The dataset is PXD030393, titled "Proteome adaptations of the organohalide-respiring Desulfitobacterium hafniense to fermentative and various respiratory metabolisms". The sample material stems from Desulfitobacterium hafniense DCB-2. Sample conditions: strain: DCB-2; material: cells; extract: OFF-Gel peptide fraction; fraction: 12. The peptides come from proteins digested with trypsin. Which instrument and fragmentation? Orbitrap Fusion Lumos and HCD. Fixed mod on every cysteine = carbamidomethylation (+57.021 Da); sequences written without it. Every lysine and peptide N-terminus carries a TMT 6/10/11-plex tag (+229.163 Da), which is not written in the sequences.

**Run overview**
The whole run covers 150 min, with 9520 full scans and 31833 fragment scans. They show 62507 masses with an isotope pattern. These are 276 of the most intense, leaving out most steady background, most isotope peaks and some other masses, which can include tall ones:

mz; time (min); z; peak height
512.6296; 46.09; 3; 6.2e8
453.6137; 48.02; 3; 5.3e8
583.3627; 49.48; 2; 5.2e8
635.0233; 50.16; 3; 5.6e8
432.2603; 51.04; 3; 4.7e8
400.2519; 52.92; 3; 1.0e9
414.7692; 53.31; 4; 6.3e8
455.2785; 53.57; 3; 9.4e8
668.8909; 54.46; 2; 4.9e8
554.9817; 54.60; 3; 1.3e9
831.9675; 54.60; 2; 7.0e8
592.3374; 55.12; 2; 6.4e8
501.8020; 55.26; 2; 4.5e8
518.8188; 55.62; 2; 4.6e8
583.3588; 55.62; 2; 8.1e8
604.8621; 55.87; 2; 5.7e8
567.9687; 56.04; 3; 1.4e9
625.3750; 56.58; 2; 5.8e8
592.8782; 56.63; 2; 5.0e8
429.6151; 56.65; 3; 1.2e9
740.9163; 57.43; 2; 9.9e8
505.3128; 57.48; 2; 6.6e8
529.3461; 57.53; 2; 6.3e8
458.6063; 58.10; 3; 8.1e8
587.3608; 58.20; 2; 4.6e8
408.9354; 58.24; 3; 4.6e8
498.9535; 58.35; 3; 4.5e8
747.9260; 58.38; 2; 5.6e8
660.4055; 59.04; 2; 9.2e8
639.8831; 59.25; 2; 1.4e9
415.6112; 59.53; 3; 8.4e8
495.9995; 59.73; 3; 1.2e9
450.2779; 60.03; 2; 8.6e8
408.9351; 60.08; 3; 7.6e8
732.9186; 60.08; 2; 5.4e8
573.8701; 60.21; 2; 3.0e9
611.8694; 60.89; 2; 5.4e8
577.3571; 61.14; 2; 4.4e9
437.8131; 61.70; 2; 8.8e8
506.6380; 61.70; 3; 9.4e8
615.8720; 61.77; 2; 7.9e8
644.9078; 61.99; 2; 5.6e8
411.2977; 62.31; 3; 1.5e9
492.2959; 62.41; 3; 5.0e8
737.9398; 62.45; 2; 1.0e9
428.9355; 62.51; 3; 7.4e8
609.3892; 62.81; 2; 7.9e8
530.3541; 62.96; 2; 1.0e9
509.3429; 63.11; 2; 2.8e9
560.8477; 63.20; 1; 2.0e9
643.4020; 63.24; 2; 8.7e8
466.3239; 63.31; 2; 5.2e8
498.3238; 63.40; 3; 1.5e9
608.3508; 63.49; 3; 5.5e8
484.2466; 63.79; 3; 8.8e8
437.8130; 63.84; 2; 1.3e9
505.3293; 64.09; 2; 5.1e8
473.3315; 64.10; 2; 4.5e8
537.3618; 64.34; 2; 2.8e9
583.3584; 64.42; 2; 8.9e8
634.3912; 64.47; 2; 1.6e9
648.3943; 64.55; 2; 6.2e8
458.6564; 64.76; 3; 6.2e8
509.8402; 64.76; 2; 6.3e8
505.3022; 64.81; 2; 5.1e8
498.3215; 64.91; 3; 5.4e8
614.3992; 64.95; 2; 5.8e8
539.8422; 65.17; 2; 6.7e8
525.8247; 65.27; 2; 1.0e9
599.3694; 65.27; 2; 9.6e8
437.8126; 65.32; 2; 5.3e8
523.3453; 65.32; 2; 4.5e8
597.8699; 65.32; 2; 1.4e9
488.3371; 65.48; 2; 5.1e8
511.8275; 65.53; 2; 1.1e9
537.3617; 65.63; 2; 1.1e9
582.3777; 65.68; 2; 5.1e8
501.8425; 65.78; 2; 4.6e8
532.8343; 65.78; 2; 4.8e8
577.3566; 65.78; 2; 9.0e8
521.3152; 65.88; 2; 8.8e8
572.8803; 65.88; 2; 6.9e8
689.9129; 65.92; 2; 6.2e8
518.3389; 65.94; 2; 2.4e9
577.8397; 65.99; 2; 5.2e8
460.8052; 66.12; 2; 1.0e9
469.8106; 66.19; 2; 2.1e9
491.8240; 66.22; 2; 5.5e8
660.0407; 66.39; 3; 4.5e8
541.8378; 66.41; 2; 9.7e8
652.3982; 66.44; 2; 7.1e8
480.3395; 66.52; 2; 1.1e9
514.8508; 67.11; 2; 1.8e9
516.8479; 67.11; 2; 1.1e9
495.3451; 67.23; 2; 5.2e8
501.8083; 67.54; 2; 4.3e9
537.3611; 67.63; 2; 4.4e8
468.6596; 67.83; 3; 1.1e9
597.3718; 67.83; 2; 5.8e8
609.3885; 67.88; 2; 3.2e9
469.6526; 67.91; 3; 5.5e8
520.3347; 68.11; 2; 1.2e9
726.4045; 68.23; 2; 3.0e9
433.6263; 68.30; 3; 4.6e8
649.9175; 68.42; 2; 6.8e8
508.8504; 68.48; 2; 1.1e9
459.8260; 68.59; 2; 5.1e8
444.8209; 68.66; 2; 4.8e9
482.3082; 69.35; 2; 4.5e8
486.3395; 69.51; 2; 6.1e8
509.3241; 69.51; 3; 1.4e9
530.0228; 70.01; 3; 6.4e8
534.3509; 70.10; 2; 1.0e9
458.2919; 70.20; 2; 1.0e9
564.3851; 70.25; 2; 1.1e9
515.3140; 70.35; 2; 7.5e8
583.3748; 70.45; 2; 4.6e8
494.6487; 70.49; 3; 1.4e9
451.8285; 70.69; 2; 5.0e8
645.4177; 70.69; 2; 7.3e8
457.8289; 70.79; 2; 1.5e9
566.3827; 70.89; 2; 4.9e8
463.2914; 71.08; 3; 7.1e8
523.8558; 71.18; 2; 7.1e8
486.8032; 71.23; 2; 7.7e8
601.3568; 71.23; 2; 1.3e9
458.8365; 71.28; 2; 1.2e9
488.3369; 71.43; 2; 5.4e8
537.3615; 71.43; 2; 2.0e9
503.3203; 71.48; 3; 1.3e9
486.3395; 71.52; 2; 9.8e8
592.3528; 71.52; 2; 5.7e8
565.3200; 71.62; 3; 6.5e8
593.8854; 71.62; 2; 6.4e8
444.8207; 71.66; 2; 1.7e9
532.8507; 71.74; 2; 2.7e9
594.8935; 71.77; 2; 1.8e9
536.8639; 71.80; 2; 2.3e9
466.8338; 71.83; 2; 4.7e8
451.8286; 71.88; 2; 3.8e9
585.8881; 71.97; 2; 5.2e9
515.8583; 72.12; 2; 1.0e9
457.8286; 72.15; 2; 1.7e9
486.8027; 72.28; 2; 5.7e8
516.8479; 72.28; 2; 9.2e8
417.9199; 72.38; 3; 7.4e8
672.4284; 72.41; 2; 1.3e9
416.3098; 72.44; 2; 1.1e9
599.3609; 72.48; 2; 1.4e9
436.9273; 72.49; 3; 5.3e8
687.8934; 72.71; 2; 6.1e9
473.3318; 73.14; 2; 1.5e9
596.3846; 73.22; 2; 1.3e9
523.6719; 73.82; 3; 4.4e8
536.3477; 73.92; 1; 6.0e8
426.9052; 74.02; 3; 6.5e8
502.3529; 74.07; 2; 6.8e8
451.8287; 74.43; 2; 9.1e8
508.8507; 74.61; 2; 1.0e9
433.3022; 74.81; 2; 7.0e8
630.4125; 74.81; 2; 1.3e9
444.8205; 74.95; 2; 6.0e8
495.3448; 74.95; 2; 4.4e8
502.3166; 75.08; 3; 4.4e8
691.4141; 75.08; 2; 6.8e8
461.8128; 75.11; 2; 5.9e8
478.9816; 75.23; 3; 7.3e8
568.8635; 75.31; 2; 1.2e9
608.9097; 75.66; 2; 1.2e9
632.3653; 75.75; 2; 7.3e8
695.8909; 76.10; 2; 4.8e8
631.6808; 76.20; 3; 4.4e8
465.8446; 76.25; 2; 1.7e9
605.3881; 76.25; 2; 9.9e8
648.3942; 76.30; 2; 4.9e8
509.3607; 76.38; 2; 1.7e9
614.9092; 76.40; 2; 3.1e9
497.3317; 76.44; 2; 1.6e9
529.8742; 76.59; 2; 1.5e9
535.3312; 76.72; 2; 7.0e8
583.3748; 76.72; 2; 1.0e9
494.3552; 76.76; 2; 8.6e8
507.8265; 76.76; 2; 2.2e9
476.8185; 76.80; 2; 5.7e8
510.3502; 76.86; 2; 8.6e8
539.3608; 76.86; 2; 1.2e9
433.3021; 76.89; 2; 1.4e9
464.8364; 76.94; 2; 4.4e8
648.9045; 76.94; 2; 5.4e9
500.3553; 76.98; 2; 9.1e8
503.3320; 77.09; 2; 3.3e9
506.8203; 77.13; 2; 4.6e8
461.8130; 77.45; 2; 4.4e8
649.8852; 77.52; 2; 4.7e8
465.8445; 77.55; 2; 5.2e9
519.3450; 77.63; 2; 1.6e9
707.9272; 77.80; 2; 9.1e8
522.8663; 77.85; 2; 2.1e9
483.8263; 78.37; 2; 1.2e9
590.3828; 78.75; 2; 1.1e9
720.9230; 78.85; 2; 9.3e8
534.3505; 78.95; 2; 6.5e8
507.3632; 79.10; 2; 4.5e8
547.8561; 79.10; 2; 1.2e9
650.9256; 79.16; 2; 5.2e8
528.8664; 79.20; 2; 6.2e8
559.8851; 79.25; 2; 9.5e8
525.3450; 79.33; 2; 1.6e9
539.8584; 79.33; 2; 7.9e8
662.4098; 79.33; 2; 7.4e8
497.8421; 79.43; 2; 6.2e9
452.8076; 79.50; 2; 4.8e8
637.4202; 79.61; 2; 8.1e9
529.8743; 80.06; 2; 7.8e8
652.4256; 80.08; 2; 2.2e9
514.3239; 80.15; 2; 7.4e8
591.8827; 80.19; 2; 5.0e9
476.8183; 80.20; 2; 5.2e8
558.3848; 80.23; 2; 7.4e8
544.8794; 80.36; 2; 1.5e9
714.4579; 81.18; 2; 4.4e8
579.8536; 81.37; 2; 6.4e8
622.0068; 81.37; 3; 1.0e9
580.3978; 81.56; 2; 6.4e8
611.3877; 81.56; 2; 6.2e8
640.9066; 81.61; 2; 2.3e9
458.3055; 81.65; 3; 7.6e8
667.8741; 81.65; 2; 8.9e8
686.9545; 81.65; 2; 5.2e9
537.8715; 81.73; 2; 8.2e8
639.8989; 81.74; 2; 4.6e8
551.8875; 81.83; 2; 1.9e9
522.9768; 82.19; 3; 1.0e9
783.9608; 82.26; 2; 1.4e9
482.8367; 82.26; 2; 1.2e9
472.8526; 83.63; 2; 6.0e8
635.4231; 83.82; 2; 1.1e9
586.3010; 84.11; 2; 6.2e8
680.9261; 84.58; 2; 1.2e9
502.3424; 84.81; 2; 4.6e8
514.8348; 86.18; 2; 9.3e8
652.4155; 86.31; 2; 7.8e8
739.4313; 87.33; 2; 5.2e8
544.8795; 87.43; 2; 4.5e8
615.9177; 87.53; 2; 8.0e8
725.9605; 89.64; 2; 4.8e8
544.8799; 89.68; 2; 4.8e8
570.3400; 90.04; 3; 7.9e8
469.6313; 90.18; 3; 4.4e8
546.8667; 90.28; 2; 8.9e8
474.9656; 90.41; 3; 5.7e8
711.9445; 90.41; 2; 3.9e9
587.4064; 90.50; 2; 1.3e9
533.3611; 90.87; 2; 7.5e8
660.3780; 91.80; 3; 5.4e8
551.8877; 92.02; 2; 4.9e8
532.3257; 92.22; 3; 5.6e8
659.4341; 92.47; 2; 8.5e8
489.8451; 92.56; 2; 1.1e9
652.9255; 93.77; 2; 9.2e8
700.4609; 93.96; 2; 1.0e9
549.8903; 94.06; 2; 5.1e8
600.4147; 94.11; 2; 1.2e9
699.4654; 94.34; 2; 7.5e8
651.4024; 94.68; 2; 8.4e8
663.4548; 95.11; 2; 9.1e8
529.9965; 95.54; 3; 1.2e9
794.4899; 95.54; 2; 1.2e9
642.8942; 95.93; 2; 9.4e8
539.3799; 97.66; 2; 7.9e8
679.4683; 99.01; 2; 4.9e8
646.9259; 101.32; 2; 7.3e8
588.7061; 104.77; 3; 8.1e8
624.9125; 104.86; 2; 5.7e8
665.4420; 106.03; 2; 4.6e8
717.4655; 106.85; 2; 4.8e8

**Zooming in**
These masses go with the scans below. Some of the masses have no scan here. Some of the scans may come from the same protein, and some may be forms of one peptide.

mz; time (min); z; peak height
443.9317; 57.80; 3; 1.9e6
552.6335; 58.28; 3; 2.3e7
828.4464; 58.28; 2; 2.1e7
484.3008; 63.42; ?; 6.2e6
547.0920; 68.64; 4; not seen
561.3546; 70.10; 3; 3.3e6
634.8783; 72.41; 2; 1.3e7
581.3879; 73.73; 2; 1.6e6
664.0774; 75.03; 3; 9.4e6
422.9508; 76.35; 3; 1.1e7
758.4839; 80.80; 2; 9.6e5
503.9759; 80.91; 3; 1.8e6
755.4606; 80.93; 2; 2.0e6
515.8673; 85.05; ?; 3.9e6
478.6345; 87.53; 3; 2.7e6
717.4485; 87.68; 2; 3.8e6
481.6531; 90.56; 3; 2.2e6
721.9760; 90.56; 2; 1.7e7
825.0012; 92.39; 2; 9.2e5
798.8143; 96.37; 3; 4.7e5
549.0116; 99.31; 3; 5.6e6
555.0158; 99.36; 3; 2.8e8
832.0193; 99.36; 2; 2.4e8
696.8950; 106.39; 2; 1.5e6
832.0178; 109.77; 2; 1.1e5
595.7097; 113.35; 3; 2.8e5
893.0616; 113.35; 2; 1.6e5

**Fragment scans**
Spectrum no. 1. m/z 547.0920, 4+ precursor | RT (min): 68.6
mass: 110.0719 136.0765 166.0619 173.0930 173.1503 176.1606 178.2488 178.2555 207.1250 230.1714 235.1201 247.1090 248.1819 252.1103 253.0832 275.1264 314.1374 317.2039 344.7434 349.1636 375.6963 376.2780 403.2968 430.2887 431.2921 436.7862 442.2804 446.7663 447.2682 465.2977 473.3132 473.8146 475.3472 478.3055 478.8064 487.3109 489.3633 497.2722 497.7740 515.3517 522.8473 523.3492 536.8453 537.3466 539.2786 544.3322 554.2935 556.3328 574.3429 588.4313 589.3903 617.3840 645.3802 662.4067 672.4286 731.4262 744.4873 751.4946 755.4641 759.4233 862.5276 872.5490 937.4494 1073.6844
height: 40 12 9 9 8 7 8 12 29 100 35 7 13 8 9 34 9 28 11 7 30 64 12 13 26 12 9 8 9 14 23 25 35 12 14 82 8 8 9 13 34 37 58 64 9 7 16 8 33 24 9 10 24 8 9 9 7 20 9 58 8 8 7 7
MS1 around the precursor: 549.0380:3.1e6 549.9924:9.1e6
Proposed peptide: TKPSTVPHQYLVK
Confidence: 0.99
From: Superfamily I DNA/RNA helicase (Dhaf_0634, B8FV53)
Labelled peaks: Imm-H (110.0719), Imm-Y (136.0765), intact tag (230.1714), b2²⁺ (344.7434), y1 (376.2780), b4²⁺ (436.7862), y2 (475.3472), b5-H2O²⁺ (478.3055), b5-H2O²⁺+i (478.8064), b5²⁺ (487.3109), b6²⁺ (536.8453), b6²⁺+i (537.3466), y3 (588.4313), y4 (751.4946), y5-NH3 (862.5276)

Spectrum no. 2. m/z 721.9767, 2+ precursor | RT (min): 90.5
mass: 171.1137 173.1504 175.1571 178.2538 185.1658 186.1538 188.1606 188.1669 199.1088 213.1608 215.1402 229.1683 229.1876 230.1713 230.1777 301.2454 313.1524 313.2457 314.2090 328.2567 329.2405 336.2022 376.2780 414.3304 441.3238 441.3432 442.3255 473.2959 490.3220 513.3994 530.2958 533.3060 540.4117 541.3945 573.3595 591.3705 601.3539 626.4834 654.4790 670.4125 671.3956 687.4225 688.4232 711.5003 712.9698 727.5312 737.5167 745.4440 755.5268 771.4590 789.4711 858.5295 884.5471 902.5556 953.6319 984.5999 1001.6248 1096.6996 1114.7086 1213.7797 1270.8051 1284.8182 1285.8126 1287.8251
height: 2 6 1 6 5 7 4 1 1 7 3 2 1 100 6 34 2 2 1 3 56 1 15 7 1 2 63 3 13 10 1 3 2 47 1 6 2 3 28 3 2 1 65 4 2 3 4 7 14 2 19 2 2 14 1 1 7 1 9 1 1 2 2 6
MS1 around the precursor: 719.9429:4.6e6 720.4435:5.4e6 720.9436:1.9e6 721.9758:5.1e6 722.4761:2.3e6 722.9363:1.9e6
Proposed peptide: VLVLTPTNK
Confidence: 0.99
From: Superfamily I DNA/RNA helicase (Dhaf_0634, B8FV53)
Labelled peaks: int(TP-CO) (171.1137), int(LV-CO) (185.1658), int(TP) (199.1088), int(LV) (213.1608), int(LT) (215.1402), intact tag (230.1713), a1 (301.2454), int(PTN) (313.1524), int(VLT) (314.2090), b1 (329.2405), y4-NH3²⁺ (336.2022), y1 (376.2780), a2 (414.3304), b2 (442.3255), y2-NH3 (473.2959), y2 (490.3220), a3 (513.3994), b3 (541.3945), y3-H2O (573.3595), y3 (591.3705), a4 (626.4834), b4 (654.4790), y4-H2O (670.4125), y4-NH3 (671.3956), y4 (688.4232), prec-H2O²⁺ (712.9698), a5 (727.5312), b5-H2O (737.5167), b5 (755.5268), y5-H2O (771.4590), y5 (789.4711), y6-H2O (884.5471), y6 (902.5556), b7 (953.6319), y7-NH3 (984.5999), y7 (1001.6248), y8-H2O (1096.6996), y8 (1114.7086)

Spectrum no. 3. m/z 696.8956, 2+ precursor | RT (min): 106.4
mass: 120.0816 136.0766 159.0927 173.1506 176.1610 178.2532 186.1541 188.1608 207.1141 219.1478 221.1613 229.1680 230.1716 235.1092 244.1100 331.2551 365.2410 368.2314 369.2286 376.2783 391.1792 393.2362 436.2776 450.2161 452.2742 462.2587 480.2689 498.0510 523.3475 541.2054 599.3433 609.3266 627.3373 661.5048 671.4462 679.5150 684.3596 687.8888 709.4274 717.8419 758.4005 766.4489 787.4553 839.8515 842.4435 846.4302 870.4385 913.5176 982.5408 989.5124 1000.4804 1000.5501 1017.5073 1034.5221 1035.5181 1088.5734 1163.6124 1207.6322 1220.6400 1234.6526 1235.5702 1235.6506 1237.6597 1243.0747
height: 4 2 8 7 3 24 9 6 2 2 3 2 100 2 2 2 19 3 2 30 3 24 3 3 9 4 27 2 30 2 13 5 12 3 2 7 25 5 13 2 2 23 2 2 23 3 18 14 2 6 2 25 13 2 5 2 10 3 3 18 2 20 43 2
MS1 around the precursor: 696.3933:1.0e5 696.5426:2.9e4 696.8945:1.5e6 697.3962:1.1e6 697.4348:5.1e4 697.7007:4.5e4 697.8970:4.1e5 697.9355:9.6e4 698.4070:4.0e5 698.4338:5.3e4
Proposed peptide: YSFGWFK
Confidence: 0.99
From: Superfamily I DNA/RNA helicase (Dhaf_0634, B8FV53)
Labelled peaks: Imm-F (120.0816), Imm-Y (136.0766), Imm-W (159.0927), int(SF-CO) (207.1141), intact tag (230.1716), int(SF) (235.1092), int(GW) (244.1100), a1 (365.2410), y1 (376.2783), int(FGW) (391.1792), b1 (393.2362), a2 (452.2742), b2-H2O (462.2587), b2 (480.2689), y2 (523.3475), a3 (599.3433), b3-H2O (609.3266), b3 (627.3373), b4 (684.3596), prec-H2O²⁺ (687.8888), y3 (709.4274), y4 (766.4489), a5 (842.4435), b5 (870.4385), y5 (913.5176), y6-H2O (982.5408), a6 (989.5124), y6 (1000.5501), b6 (1017.5073)

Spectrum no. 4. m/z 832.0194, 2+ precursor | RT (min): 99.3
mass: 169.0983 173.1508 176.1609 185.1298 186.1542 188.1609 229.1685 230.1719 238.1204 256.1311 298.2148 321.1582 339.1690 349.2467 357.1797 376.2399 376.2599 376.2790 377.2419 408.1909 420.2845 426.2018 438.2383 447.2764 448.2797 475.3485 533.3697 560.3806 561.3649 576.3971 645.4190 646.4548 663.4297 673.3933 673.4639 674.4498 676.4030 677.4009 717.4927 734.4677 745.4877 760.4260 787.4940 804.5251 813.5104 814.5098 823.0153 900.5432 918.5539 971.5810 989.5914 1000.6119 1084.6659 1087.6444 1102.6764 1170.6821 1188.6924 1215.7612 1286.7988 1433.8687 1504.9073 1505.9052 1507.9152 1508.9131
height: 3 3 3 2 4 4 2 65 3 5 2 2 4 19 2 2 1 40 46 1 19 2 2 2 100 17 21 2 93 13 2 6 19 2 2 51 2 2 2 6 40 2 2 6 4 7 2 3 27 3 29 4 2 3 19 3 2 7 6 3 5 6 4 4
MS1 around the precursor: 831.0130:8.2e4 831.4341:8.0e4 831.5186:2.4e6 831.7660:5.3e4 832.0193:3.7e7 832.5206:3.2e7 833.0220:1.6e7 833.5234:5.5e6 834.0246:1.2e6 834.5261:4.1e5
Proposed peptide: FAIIASPASTVK
Confidence: 0.99
From: NMT1/THI5 like domain protein (Dhaf_2659, B8FW73)
Labelled peaks: int(PA) (169.0983), int(AI) (185.1298), intact tag (230.1719), int(ASP-H2O) (238.1204), int(ASP) (256.1311), int(AII) (298.2148), a1 (349.2467), int(PAST) (357.1797), y1 (376.2790), b1 (377.2419), a2 (420.2845), b2 (448.2797), y2 (475.3485), a3 (533.3697), b3 (561.3649), y3 (576.3971), y4-H2O (645.4190), a4 (646.4548), y4 (663.4297), b4 (674.4498), a5 (717.4927), y5 (734.4677), b5 (745.4877), y6-H2O (813.5104), b6-H2O (814.5098), prec-H2O²⁺ (823.0153), y7-H2O (900.5432), y7 (918.5539), y8-H2O (971.5810), y8 (989.5914), b8 (1000.6119), y9-H2O (1084.6659), b9 (1087.6444), y9 (1102.6764), b10-H2O (1170.6821), b10 (1188.6924), y10 (1215.7612), y11 (1286.7988)

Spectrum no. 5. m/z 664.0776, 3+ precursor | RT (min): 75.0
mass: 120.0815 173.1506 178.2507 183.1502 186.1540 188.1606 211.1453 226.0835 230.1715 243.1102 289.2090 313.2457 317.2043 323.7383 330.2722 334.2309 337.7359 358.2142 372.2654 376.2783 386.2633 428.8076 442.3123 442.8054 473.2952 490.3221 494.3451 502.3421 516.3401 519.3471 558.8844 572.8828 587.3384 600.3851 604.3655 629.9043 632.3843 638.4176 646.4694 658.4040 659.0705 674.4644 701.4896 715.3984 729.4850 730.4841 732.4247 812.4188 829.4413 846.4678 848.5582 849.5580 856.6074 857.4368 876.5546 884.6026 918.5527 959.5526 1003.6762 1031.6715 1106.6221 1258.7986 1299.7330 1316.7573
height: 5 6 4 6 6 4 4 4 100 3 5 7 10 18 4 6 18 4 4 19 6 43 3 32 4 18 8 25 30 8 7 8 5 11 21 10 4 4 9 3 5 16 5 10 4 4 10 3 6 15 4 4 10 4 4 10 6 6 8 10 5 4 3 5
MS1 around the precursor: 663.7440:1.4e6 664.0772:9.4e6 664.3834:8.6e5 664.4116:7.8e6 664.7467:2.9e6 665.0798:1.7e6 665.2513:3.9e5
Proposed peptide: SKPIFLNQNNK
Confidence: 0.99
From: Superfamily I DNA/RNA helicase (Dhaf_0634, B8FV53)
Labelled peaks: Imm-F (120.0815), int(PI-CO) (183.1502), int(PI) (211.1453), intact tag (230.1715), int(NQ) (243.1102), a1 (289.2090), b1 (317.2043), b2²⁺ (337.7359), int(PIF) (358.2142), y1 (376.2783), b3²⁺ (386.2633), b4²⁺ (442.8054), y2-NH3 (473.2952), y2 (490.3221), b5²⁺ (516.3401), b6²⁺ (572.8828), y3-NH3 (587.3384), y3 (604.3655), b7²⁺ (629.9043), a2 (646.4694), prec-NH3³⁺ (658.4040), b2 (674.4644), y4-NH3 (715.3984), y4 (732.4247), y5-NH3 (829.4413), y5 (846.4678), a4 (856.6074), b4 (884.6026), y6 (959.5526), a5 (1003.6762), b5 (1031.6715), y7 (1106.6221), b7 (1258.7986), y9-NH3 (1299.7330), y9 (1316.7573)

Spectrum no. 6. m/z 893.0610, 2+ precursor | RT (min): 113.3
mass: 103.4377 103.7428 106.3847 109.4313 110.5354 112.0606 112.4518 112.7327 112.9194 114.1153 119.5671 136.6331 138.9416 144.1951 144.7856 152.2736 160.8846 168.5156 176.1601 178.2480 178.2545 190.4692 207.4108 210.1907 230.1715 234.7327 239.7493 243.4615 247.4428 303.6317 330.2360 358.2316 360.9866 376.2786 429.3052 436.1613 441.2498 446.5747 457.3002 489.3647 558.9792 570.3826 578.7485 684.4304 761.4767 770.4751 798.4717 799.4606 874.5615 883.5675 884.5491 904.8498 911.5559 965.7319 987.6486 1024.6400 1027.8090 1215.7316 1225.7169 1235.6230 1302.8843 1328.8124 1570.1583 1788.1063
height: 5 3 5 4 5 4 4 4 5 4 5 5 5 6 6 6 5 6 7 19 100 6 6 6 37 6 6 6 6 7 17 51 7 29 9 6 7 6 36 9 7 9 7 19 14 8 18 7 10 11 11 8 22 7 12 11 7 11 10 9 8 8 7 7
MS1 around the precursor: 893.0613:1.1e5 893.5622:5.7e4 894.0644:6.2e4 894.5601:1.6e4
Proposed peptide: QVLNNLLSNALK
Confidence: 0.99
From: Circadian input-output histidine kinase CikA (Dhaf_4541, B8FWP4)
Labelled peaks: intact tag (230.1715), a1 (330.2360), b1 (358.2316), y1 (376.2786), a2 (429.3052), int(VLNN) (441.2498), b2 (457.3002), y2 (489.3647), b3 (570.3826), b4 (684.4304), y5 (761.4767), a5 (770.4751), b5 (798.4717), y6 (874.5615), a6 (883.5675), prec-NH3²⁺ (884.5491), b6 (911.5559), y7 (987.6486), b7 (1024.6400), y9 (1215.7316), b9 (1225.7169), y10 (1328.8124)

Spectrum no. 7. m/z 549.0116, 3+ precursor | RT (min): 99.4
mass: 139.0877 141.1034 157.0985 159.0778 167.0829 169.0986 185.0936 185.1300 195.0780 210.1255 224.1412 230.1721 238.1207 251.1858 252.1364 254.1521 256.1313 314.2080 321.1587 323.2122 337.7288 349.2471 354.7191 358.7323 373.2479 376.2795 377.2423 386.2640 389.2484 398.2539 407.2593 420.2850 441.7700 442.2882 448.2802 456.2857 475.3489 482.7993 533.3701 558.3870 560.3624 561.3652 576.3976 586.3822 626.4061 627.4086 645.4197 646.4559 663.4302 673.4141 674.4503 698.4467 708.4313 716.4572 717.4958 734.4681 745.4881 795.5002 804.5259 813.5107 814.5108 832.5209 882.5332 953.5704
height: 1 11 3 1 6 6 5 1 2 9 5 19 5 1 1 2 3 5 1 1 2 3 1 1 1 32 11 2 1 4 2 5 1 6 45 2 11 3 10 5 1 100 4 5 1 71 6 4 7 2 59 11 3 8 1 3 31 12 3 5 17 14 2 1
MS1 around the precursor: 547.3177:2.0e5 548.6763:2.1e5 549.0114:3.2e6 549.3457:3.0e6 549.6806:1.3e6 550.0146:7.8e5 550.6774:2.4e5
Proposed peptide: unassigned

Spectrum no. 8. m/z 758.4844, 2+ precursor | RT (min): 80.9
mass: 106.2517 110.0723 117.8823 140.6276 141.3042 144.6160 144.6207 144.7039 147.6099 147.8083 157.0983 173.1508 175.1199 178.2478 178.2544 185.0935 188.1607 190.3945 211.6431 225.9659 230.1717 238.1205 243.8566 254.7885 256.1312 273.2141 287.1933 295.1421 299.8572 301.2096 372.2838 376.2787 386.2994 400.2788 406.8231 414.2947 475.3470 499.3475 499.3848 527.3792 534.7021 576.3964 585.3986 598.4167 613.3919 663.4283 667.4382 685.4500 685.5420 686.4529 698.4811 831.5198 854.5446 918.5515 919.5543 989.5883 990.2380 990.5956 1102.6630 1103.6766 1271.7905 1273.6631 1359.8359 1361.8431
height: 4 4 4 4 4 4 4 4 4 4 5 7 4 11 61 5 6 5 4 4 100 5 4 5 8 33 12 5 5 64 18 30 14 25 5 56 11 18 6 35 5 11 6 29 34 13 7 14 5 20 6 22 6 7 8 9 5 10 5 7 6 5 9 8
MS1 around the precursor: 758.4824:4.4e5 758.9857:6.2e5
Relative to scan 4, this peptide measures about 147.07 Da lighter. Recurring here: that scan's y1, y2, y3, y4, y7 and y8. Shifted by that mass: scan 4's b2 to 301.2096 (b1 here), b3 to 414.2947 (b2 here), b4 to 527.3792 (b3 here), b5 to 598.4167 (b4 here).
Proposed peptide: AIIASPASTVK
Confidence: 0.99
From: NMT1/THI5 like domain protein (Dhaf_2659, B8FW73)
Labelled peaks: int(SP-CO) (157.0983), int(SP) (185.0935), intact tag (230.1717), int(ASP-H2O) (238.1205), int(ASP) (256.1312), a1 (273.2141), b1 (301.2096), y1 (376.2787), a2 (386.2994), b2 (414.2947), y2 (475.3470), a3 (499.3848), b3 (527.3792), y3 (576.3964), b4 (598.4167), y4 (663.4283), b5-H2O (667.4382), b5 (685.4500), y6 (831.5198), y7 (918.5515), y8 (989.5883), y8+i (990.5956)

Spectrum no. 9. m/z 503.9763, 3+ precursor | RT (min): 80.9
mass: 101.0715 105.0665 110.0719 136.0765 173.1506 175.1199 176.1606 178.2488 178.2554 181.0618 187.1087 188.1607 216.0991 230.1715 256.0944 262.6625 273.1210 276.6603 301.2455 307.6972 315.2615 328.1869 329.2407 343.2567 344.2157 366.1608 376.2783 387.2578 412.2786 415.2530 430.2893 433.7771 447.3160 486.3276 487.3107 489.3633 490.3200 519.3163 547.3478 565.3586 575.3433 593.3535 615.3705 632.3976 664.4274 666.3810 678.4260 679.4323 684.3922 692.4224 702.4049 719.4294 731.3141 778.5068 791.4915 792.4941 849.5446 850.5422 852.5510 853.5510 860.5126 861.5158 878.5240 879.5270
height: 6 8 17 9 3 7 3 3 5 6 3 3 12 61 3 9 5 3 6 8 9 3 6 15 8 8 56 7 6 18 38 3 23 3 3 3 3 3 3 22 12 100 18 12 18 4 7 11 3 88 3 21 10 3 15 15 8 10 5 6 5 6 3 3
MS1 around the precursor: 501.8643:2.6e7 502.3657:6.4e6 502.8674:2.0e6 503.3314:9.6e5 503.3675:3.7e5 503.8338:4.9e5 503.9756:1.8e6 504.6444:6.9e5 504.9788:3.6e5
Proposed peptide: ISYVVSQGAK
Confidence: 0.99
From: NMT1/THI5 like domain protein (Dhaf_2659, B8FW73)
Labelled peaks: Imm-Q (101.0715), Imm-Y (136.0765), int(VS) (187.1087), int(SQ) (216.0991), intact tag (230.1715), int(SQG) (273.1210), a1 (315.2615), b1 (343.2567), y1 (376.2783), b2-H2O (412.2786), b2 (430.2893), y2 (447.3160), y3-H2O (486.3276), y3-NH3 (487.3107), a3 (565.3586), b3-H2O (575.3433), b3 (593.3535), y4-NH3 (615.3705), y4 (632.3976), a4 (664.4274), b4 (692.4224), y5-NH3 (702.4049), y5 (719.4294), b5 (791.4915), b5+i (792.4941), b6-H2O (860.5126), b6-H2O+i (861.5158), b6 (878.5240), b6+i (879.5270)

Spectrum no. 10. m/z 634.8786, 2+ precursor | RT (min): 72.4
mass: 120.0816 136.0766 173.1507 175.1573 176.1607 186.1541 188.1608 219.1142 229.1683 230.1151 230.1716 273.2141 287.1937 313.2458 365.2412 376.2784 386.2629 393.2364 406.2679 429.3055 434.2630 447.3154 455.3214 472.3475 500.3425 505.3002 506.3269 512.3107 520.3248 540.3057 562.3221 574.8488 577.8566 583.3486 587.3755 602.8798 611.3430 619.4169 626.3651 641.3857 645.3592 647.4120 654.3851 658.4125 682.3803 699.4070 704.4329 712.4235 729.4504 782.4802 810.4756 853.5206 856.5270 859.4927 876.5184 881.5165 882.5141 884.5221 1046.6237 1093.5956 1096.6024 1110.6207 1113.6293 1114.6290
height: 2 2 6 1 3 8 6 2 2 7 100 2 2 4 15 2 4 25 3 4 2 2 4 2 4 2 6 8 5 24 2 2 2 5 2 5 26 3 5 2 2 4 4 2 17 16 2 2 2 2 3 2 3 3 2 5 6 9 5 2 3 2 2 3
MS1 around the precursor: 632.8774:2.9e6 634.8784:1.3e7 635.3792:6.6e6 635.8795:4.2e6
Proposed peptide: YFAAKPN
Confidence: 0.95
From: Superfamily I DNA/RNA helicase (Dhaf_0634, B8FV53)
Labelled peaks: Imm-F (120.0816), Imm-Y (136.0766), y2 (230.1151), intact tag (230.1716), a1 (365.2412), b1 (393.2364), int(AAK) (500.3425), a2 (512.3107), b5²⁺ (520.3248), b2 (540.3057), a3 (583.3486), y3 (587.3755), b3 (611.3430), prec-NH3²⁺ (626.3651), y4-NH3 (641.3857), int(FAAK) (647.4120), a4 (654.3851), y4 (658.4125), b4 (682.3803), y5-NH3 (712.4235), y5 (729.4504), y6-NH3 (859.4927), y6 (876.5184)

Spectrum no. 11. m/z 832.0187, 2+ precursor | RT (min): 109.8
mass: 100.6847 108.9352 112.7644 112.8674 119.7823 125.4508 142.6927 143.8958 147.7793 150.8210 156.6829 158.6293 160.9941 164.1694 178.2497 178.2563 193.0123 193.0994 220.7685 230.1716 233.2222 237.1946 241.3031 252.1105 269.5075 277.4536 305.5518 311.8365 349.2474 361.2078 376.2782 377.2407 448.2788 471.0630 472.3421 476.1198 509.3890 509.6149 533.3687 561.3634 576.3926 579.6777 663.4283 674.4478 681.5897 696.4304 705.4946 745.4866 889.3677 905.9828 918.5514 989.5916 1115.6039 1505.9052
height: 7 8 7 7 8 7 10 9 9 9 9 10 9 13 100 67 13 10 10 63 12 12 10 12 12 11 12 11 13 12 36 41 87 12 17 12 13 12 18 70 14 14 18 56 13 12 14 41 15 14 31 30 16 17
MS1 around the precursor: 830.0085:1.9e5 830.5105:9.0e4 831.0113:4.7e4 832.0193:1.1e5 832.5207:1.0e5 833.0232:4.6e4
The same precursor as scan 4, but 10 min later. Recurring here: scan 4's b3, b4, b5, y1, y3, y4, y7 and y8.
Proposed peptide: FAIIASPASTVK
Confidence: 0.99
From: NMT1/THI5 like domain protein (Dhaf_2659, B8FW73)
Labelled peaks: intact tag (230.1716), a1 (349.2474), y1 (376.2782), b1 (377.2407), b2 (448.2788), a3 (533.3687), b3 (561.3634), y3 (576.3926), y4 (663.4283), b4 (674.4478), b5 (745.4866), y7 (918.5514), y8 (989.5916)

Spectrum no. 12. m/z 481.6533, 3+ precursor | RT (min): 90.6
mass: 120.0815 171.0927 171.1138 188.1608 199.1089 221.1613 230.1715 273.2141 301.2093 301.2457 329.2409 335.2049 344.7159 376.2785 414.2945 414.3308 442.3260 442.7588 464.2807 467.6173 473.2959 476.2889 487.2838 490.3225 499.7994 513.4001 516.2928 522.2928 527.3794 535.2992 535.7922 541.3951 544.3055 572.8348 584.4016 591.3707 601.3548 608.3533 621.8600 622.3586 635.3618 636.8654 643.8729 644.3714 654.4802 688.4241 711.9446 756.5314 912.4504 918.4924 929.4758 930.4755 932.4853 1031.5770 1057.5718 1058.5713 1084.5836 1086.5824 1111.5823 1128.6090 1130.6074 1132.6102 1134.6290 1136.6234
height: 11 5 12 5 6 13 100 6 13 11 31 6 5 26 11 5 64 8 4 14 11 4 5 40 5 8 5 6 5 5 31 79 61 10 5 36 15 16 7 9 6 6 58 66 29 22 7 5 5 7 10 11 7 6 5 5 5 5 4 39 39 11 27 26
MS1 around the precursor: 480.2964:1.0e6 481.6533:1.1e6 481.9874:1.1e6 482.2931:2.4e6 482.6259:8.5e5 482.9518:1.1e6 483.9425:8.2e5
The same neutral mass as scan 2, in a different charge state and at about the same time. Recurring here: that scan's b1, b2, b3, b4, y1, y2, y3 and y4.
Proposed peptide: VLVLTPTNK
Confidence: 0.99
From: Superfamily I DNA/RNA helicase (Dhaf_0634, B8FV53)
Labelled peaks: intact tag (230.1715), a1 (301.2457), b1 (329.2409), y4²⁺ (344.7159), y1 (376.2785), a2 (414.3308), b2 (442.3260), y2-NH3 (473.2959), y2 (490.3225), a3 (513.4001), b3 (541.3951), y3 (591.3707), b4 (654.4802), y4 (688.4241)

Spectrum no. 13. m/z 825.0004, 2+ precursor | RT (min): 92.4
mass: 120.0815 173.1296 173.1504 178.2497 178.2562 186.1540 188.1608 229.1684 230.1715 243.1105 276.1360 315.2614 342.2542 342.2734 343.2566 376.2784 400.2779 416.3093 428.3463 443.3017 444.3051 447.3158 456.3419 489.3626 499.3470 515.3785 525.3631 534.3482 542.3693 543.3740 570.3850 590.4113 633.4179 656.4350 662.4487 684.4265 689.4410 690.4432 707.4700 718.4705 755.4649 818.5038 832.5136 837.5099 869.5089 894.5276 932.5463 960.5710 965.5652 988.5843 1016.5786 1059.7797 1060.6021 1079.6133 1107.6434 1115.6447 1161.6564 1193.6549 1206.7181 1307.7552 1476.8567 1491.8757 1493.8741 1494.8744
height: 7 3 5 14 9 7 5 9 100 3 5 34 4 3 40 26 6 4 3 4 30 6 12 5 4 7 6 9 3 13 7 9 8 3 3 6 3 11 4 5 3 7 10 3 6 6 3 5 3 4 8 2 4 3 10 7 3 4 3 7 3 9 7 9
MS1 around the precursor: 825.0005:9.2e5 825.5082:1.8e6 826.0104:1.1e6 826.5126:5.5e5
Proposed peptide: LLNNAGGFVSAK
Confidence: 0.99
From: Superfamily I DNA/RNA helicase (Dhaf_0634, B8FV53)
Labelled peaks: Imm-F (120.0815), intact tag (230.1715), int(NAG) (243.1105), a1 (315.2614), b1 (343.2566), y1 (376.2784), a2 (428.3463), y2 (447.3158), b2 (456.3419), y3 (534.3482), b3 (570.3850), y4 (633.4179), a4 (656.4350), b4 (684.4265), b5 (755.4649), y6 (837.5099), b7 (869.5089), y7 (894.5276), y8 (965.5652), a8 (988.5843), b8 (1016.5786), y9 (1079.6133), b9 (1115.6447), y10 (1193.6549)

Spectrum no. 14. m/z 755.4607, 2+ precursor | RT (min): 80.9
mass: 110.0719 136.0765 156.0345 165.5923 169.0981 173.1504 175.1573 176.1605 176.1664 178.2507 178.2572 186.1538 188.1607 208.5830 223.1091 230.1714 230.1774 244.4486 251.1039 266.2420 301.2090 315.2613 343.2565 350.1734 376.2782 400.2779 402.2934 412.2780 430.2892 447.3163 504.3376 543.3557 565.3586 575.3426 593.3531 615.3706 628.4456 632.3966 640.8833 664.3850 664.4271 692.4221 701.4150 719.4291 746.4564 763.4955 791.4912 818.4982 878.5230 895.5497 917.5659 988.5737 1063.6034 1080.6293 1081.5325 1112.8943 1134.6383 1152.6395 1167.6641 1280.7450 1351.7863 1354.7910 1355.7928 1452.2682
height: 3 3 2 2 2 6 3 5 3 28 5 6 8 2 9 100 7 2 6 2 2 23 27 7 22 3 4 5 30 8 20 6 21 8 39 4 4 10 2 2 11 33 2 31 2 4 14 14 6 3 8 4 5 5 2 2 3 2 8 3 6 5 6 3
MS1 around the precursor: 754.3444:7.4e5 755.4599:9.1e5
Same neutral mass as scan 9, at another charge and at about the same time. Shared peaks include scan 9's b3, b4, b5, b6, y1, y2, y4 and y5.
Proposed peptide: ISYVVSQGAK
Confidence: 0.99
From: NMT1/THI5 like domain protein (Dhaf_2659, B8FW73)
Labelled peaks: Imm-Y (136.0765), int(SY-CO) (223.1091), intact tag (230.1714), int(SY) (251.1039), a1 (315.2613), b1 (343.2565), int(SYV) (350.1734), y1 (376.2782), a2 (402.2934), b2-H2O (412.2780), b2 (430.2892), y2 (447.3163), y3 (504.3376), a3 (565.3586), b3-H2O (575.3426), b3 (593.3531), y4-NH3 (615.3706), y4 (632.3966), a4 (664.4271), b4 (692.4221), y5-H2O (701.4150), y5 (719.4291), prec-H2O²⁺ (746.4564), a5 (763.4955), b5 (791.4912), y6 (818.4982), b6 (878.5230), y7 (917.5659), b7-H2O (988.5737), b8 (1063.6034), y8 (1080.6293), b9 (1134.6383), y9 (1167.6641)

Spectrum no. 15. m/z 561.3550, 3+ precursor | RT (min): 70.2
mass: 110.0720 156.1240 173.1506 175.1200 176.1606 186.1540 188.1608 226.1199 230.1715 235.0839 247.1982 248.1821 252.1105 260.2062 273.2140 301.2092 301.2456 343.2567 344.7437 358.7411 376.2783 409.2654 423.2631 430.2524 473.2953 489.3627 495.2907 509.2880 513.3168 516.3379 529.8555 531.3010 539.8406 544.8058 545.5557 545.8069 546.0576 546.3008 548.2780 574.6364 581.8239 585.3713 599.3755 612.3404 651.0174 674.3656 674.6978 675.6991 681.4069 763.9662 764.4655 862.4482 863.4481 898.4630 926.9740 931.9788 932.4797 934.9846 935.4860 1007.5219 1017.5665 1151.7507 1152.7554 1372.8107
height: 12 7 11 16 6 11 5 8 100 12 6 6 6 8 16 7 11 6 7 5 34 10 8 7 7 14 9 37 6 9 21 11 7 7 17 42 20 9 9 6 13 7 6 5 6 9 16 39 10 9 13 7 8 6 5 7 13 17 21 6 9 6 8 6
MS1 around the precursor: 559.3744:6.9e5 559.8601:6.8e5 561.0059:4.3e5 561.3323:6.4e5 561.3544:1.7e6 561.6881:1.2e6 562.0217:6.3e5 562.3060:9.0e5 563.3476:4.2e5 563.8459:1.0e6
Proposed peptide: AETPLAKPQIR
Confidence: 0.90
From: 4Fe-4S ferredoxin iron-sulfur binding domain protein (Dhaf_3155, B8G1C5)
Labelled peaks: y1 (175.1200), intact tag (230.1715), a1 (273.2140), b1 (301.2092), b2 (430.2524), y4 (513.3168), b3 (531.3010), b7²⁺ (585.3713), y8 (1151.7507), y8+i (1152.7554)

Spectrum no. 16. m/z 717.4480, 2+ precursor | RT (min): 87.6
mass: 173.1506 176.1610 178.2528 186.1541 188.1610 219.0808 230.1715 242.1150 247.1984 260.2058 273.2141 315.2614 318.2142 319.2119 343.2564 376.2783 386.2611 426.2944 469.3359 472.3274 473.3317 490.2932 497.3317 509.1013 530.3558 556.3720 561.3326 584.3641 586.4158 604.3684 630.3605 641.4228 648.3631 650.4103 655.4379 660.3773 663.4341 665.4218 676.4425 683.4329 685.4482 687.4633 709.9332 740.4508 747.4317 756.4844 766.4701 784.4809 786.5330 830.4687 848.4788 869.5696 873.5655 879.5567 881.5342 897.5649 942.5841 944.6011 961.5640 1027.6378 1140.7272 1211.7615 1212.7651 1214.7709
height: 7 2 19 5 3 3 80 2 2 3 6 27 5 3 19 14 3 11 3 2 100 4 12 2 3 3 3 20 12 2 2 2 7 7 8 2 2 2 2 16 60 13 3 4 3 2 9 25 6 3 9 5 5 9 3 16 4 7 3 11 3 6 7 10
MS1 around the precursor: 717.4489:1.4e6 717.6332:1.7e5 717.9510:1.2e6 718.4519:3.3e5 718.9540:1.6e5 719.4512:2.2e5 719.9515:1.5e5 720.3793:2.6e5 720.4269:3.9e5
Proposed peptide: LM(+15.99)ASVTLPK
Confidence: 0.99
From: Superfamily I DNA/RNA helicase (Dhaf_0634, B8FV53)
Labelled peaks: intact tag (230.1715), a1 (315.2614), b1 (343.2564), y1 (376.2783), b2-CH4SO (426.2944), y2 (473.3317), b2 (490.2932), b3-CH4SO (497.3317), b3 (561.3326), b4-CH4SO (584.3641), y3 (586.4158), b4 (648.3631), b5-CH4SO (683.4329), prec-CH4SO²⁺ (685.4482), y4 (687.4633), b5 (747.4317), b6-CH4SO (784.4809), y5 (786.5330), b6-H2O (830.4687), b6 (848.4788), y6 (873.5655), b7-CH4SO (897.5649), y7 (944.6011), b7 (961.5640), y8-CH4SO (1027.6378)

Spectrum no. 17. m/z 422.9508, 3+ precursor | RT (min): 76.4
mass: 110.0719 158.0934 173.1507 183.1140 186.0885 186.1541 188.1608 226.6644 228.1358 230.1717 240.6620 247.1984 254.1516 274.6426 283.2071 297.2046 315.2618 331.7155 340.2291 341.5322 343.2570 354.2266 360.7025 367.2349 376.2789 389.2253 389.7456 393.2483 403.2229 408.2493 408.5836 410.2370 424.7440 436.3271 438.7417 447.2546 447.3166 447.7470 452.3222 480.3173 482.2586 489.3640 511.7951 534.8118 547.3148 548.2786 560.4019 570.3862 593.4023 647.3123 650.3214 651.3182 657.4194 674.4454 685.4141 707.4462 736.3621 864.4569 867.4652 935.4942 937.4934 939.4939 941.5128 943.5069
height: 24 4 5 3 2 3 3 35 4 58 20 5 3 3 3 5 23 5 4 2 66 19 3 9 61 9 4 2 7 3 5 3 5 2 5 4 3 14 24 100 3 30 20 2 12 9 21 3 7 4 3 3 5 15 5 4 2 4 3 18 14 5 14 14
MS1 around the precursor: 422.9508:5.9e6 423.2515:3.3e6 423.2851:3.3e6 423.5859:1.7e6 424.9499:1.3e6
Proposed peptide: LHLNALK
Confidence: 0.99
From: Superfamily I DNA/RNA helicase (Dhaf_0634, B8FV53)
Labelled peaks: Imm-H (110.0719), int(NA-CO) (158.0934), int(NA) (186.0885), int(LN) (228.1358), intact tag (230.1717), b2²⁺ (240.6620), b3²⁺ (297.2046), a1 (315.2618), b1 (343.2570), b4²⁺ (354.2266), y1 (376.2789), b5²⁺ (389.7456), a2 (452.3222), b2 (480.3173), y2 (489.3640), y3 (560.4019), b3 (593.4023), y4-NH3 (657.4194), y4 (674.4454), b4 (707.4462)

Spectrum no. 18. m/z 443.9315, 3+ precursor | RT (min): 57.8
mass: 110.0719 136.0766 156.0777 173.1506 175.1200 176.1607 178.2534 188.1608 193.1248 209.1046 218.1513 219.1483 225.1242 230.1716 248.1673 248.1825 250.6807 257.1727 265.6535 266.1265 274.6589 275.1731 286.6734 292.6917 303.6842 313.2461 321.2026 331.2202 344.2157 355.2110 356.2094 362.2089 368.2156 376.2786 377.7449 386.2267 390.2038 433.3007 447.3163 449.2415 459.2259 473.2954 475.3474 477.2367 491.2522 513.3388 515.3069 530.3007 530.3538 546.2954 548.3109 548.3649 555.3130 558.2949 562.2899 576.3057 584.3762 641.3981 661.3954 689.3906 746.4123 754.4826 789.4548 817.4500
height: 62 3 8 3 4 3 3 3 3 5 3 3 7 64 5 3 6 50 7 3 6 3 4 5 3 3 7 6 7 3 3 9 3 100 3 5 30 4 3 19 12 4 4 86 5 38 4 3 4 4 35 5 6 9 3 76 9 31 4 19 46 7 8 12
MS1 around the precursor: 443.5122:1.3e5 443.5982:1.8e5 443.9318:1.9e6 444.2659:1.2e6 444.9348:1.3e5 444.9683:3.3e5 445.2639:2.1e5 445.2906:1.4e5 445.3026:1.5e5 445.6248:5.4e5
Proposed peptide: CSVIGAHK
Confidence: 0.99
From: Circadian input-output histidine kinase CikA (Dhaf_4541, B8FWP4)
Labelled peaks: Imm-H (110.0719), int(AH) (209.1046), intact tag (230.1716), y2²⁺ (257.1727), int(GAH) (266.1265), y3²⁺ (292.6917), y4²⁺ (321.2026), a1 (362.2089), y1 (376.2786), y5²⁺ (377.7449), b1 (390.2038), a2 (449.2415), b2-H2O (459.2259), b2 (477.2367), y2 (513.3388), a3 (548.3109), b3-H2O (558.2949), b3 (576.3057), y3 (584.3762), y4 (641.3981), a4 (661.3954), b4 (689.3906), b5 (746.4123), y5 (754.4826), a6 (789.4548), b6 (817.4500)

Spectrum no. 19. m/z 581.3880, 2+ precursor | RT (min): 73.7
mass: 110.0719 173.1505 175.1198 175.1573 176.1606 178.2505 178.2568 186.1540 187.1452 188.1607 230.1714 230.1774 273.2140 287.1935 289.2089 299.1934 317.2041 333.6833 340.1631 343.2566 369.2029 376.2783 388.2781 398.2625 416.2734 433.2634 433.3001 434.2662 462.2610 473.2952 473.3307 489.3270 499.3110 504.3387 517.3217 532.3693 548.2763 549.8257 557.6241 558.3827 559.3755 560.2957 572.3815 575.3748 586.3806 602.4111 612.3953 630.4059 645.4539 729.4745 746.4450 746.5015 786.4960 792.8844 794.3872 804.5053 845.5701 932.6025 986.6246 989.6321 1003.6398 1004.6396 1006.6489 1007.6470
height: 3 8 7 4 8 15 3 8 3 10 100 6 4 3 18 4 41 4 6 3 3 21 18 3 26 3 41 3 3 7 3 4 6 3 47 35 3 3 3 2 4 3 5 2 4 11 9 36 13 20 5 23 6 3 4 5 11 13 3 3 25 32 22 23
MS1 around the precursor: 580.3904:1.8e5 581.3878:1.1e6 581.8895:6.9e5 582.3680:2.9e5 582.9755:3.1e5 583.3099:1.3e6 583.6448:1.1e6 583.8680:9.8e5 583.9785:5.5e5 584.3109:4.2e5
Proposed peptide: SVTIVGK
Confidence: 0.99
From: NMT1/THI5 like domain protein (Dhaf_2659, B8FW73)
Labelled peaks: intact tag (230.1714), a1 (289.2089), b1 (317.2041), y1 (376.2783), a2 (388.2781), b2-H2O (398.2625), b2 (416.2734), y2 (433.3001), a3 (489.3270), b3-H2O (499.3110), b3 (517.3217), y3 (532.3693), prec-H2O²⁺ (572.3815), a4 (602.4111), b4-H2O (612.3953), b4 (630.4059), y4 (645.4539), b5 (729.4745), y5 (746.5015), b6 (786.4960), y6 (845.5701)

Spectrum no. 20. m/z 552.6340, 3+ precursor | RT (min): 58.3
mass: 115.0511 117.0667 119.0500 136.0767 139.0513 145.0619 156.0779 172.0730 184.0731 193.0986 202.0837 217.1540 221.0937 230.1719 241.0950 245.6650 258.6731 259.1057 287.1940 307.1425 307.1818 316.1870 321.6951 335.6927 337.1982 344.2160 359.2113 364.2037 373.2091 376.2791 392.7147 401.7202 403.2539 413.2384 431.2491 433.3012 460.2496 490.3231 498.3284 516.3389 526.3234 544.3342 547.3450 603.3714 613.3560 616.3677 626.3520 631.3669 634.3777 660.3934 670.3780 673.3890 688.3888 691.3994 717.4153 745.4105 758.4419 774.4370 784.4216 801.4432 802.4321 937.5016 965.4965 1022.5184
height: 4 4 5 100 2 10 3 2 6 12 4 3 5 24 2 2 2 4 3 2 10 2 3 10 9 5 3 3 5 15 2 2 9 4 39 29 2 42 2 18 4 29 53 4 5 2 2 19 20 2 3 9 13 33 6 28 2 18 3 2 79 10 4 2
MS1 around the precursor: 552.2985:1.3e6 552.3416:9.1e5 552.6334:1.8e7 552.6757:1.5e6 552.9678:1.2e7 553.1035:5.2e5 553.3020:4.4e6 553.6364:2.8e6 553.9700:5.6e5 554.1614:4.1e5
Proposed peptide: GGSISGGGYGSGGGK
Confidence: 0.99
From: Keratin, type II cytoskeletal 2 epidermal (KRT2, P35908, Homo sapiens) (or a close relative), a common contaminant
Labelled peaks: int(GG) (115.0511), int(GS-CO) (117.0667), Imm-Y (136.0767), int(GS) (145.0619), int(GGG) (172.0730), int(SGG-H2O) (184.0731), int(GY-CO) (193.0986), int(SGG) (202.0837), y2²⁺ (217.1540), int(GY) (221.0937), intact tag (230.1719), y3²⁺ (245.6650), int(SGGG) (259.1057), b1 (287.1940), y6-H2O²⁺ (337.1982), b2 (344.2160), y1 (376.2791), a3 (403.2539), b3-H2O (413.2384), b3 (431.2491), y2 (433.3012), y3 (490.3231), a4 (516.3389), b4-H2O (526.3234), b4 (544.3342), y4 (547.3450), a5 (603.3714), b5-H2O (613.3560), y5-H2O (616.3677), b5 (631.3669), y5 (634.3777), a6 (660.3934), b6-H2O (670.3780), y6-H2O (673.3890), b6 (688.3888), y6 (691.3994), a7 (717.4153), b7 (745.4105), a8 (774.4370), b8-H2O (784.4216), b8 (802.4321), a9 (937.5016), b9 (965.4965), b10 (1022.5184)

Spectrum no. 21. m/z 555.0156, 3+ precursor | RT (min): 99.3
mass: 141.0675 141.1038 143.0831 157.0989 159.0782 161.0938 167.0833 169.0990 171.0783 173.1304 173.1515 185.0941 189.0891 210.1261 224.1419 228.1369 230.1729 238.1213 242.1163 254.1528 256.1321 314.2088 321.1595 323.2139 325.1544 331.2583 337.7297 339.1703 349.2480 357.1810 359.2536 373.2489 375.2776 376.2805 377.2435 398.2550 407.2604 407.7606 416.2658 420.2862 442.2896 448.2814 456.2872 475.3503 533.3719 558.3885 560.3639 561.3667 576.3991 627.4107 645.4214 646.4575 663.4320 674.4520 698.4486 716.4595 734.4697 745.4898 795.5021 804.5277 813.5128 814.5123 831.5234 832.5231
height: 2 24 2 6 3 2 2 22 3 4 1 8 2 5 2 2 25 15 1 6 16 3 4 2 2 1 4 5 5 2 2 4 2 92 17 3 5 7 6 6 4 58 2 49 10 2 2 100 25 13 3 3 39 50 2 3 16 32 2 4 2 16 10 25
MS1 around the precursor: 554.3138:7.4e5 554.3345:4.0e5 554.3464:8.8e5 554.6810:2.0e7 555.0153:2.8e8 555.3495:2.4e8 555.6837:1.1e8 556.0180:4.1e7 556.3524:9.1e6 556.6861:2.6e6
The same neutral mass as scan 4, in a different charge state and at about the same time. Shared peaks include scan 4's b3, b4, b5, y1, y2, y3, y4 and y5.
Proposed peptide: FAIIASPASTVK
Confidence: 0.99
From: NMT1/THI5 like domain protein (Dhaf_2659, B8FW73)
Labelled peaks: int(AS-H2O) (141.0675), int(PA-CO) (141.1038), int(SP-CO) (157.0989), int(AS) (159.0782), int(ST-CO) (161.0938), int(SP-H2O) (167.0833), int(PA) (169.0990), int(ST-H2O) (171.0783), int(SP) (185.0941), int(ST) (189.0891), intact tag (230.1729), int(ASP-H2O) (238.1213), int(ASP) (256.1321), y4-H2O²⁺ (323.2139), a1 (349.2480), int(PAST) (357.1810), y1-NH3 (359.2536), y1 (376.2805), b1 (377.2435), y6-H2O²⁺ (407.2604), y6²⁺ (416.2658), a2 (420.2862), b2 (448.2814), y2 (475.3503), a3 (533.3719), y3-H2O (558.3885), b3 (561.3667), y3 (576.3991), y4-H2O (645.4214), a4 (646.4575), y4 (663.4320), b4 (674.4520), y5-H2O (716.4595), y5 (734.4697), b5 (745.4898), a6 (804.5277), y6-H2O (813.5128), b6-H2O (814.5123), y6 (831.5234), b6 (832.5231)

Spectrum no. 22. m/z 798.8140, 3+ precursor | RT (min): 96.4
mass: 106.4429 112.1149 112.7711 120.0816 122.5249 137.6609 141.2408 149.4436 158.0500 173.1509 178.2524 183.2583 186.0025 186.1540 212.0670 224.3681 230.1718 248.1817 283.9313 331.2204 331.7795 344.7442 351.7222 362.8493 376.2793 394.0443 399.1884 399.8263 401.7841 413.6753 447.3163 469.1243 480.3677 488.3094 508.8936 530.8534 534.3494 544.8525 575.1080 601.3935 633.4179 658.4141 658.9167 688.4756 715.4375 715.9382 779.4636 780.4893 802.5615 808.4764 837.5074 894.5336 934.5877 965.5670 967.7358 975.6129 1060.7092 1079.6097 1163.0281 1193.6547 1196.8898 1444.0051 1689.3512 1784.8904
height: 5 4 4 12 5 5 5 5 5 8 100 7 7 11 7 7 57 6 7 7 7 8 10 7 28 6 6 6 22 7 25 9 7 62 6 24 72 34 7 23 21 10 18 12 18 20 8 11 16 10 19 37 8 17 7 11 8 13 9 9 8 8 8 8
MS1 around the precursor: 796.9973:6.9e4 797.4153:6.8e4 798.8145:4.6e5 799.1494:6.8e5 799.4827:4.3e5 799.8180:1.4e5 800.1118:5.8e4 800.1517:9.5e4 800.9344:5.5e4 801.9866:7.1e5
Compared with scan 13, the neutral mass is about 745.43 Da heavier. The peaks in common include that scan's y2, y3, y4, y6, y7, y8, y9 and y10.
Proposed peptide: TKPW(+3.99)LLNNAGGFVSAK
Confidence: 0.90
From: Superfamily I DNA/RNA helicase (Dhaf_0634, B8FV53)
Labelled peaks: Imm-F (120.0816), intact tag (230.1718), b1 (331.2204), b2²⁺ (344.7442), y1 (376.2793), y2 (447.3163), b4²⁺ (488.3094), y3 (534.3494), b5²⁺ (544.8525), b6²⁺ (601.3935), y4 (633.4179), b7²⁺ (658.4141), b2 (688.4756), b8²⁺ (715.4375), b8²⁺+i (715.9382), b10²⁺ (779.4636), y5 (780.4893), y6 (837.5074), y7 (894.5336), y8 (965.5670), b4 (975.6129), y9 (1079.6097), y10 (1193.6547)

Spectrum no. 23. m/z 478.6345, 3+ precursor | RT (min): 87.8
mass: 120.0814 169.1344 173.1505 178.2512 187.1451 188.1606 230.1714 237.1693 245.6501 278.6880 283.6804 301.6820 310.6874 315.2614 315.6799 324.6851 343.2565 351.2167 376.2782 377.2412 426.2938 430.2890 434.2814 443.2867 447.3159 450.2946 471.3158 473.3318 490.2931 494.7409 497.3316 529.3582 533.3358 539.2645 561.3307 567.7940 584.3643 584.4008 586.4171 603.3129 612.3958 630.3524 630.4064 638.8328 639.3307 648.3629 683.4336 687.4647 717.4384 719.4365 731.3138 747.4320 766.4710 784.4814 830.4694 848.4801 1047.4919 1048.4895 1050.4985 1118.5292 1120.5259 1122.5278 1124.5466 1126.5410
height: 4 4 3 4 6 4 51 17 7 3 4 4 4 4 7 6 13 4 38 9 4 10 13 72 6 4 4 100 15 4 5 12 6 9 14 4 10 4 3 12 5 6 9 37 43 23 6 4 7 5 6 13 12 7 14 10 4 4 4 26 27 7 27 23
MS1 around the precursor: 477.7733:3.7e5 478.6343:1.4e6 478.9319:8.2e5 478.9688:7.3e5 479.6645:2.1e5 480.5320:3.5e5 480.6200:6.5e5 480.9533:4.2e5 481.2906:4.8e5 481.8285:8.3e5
The same neutral mass as scan 16, at another charge and at about the same time. Recurring here: scan 16's b3, b4, b5, b6, y1, y2, y3 and y4.
Proposed peptide: LM(+15.99)ASVTLPK
Confidence: 0.99
From: Superfamily I DNA/RNA helicase (Dhaf_0634, B8FV53)
Labelled peaks: intact tag (230.1714), y2²⁺ (237.1693), a1 (315.2614), b1 (343.2565), y1 (376.2782), b2-CH4SO (426.2938), y2 (473.3318), b2 (490.2931), b3-CH4SO (497.3316), a3 (533.3358), b3 (561.3307), b4-CH4SO (584.3643), y3 (586.4171), b4-H2O (630.3524), b4 (648.3629), b5-CH4SO (683.4336), y4 (687.4647), a5 (719.4365), b5 (747.4320), b6-CH4SO (784.4814), b6-H2O (830.4694), b6 (848.4801)

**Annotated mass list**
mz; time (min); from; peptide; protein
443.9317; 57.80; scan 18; CSVIGAHK; Circadian input-output histidine kinase CikA (B8FWP4)
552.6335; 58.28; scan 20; GGSISGGGYGSGGGK; KRT2 of Homo sapiens (or a close relative), a contaminant
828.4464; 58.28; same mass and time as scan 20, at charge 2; GGSISGGGYGSGGGK; KRT2 of Homo sapiens (or a close relative), a contaminant
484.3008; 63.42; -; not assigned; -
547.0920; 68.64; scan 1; TKPSTVPHQYLVK; Superfamily I DNA/RNA helicase (B8FV53)
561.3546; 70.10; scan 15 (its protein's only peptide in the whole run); AETPLAKPQIR; 4Fe-4S ferredoxin iron-sulfur binding domain protein (B8G1C5) (rests on one peptide)
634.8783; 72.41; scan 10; YFAAKPN; Superfamily I DNA/RNA helicase (B8FV53)
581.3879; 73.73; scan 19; SVTIVGK; NMT1/THI5 like domain protein (B8FW73)
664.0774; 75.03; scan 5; SKPIFLNQNNK; Superfamily I DNA/RNA helicase (B8FV53)
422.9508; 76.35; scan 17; LHLNALK; Superfamily I DNA/RNA helicase (B8FV53)
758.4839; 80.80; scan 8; AIIASPASTVK; NMT1/THI5 like domain protein (B8FW73)
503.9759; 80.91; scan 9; ISYVVSQGAK; NMT1/THI5 like domain protein (B8FW73)
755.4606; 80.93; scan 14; ISYVVSQGAK; NMT1/THI5 like domain protein (B8FW73)
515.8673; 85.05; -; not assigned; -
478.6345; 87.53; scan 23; LM(+15.99)ASVTLPK; Superfamily I DNA/RNA helicase (B8FV53)
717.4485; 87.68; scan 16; LM(+15.99)ASVTLPK; Superfamily I DNA/RNA helicase (B8FV53)
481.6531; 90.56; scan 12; VLVLTPTNK; Superfamily I DNA/RNA helicase (B8FV53)
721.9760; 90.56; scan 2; VLVLTPTNK; Superfamily I DNA/RNA helicase (B8FV53)
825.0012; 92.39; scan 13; LLNNAGGFVSAK; Superfamily I DNA/RNA helicase (B8FV53)
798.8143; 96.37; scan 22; TKPW(+3.99)LLNNAGGFVSAK; Superfamily I DNA/RNA helicase (B8FV53)
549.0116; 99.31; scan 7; not assigned; -
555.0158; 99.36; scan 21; FAIIASPASTVK; NMT1/THI5 like domain protein (B8FW73)
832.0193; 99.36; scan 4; FAIIASPASTVK; NMT1/THI5 like domain protein (B8FW73)
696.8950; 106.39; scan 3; YSFGWFK; Superfamily I DNA/RNA helicase (B8FV53)
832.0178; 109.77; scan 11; FAIIASPASTVK; NMT1/THI5 like domain protein (B8FW73)
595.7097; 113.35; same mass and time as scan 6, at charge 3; QVLNNLLSNALK; Circadian input-output histidine kinase CikA (B8FWP4)
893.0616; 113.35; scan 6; QVLNNLLSNALK; Circadian input-output histidine kinase CikA (B8FWP4)

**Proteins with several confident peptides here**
- Scans 1, 2, 3, 5, 10, 12, 13, 16, 17, 22 and 23: 9 peptides of Superfamily I DNA/RNA helicase (Dhaf_0634, B8FV53). These scans cover residues 500-510, 640-646, 783-798, 974-980, 1152-1160, 1235-1241, 1303-1315 and 1434-1442 of its 1584 residues.
- Scans 4, 8, 9, 11, 14, 19 and 21: 4 peptides of NMT1/THI5 like domain protein (Dhaf_2659, B8FW73). These scans cover residues 125-136, 202-211 and 225-231 of its 324 residues.
- Scans 6 and 18: 2 peptides of Circadian input-output histidine kinase CikA (Dhaf_4541, B8FWP4). These scans cover residues 518-529 and 844-851 of its 896 residues.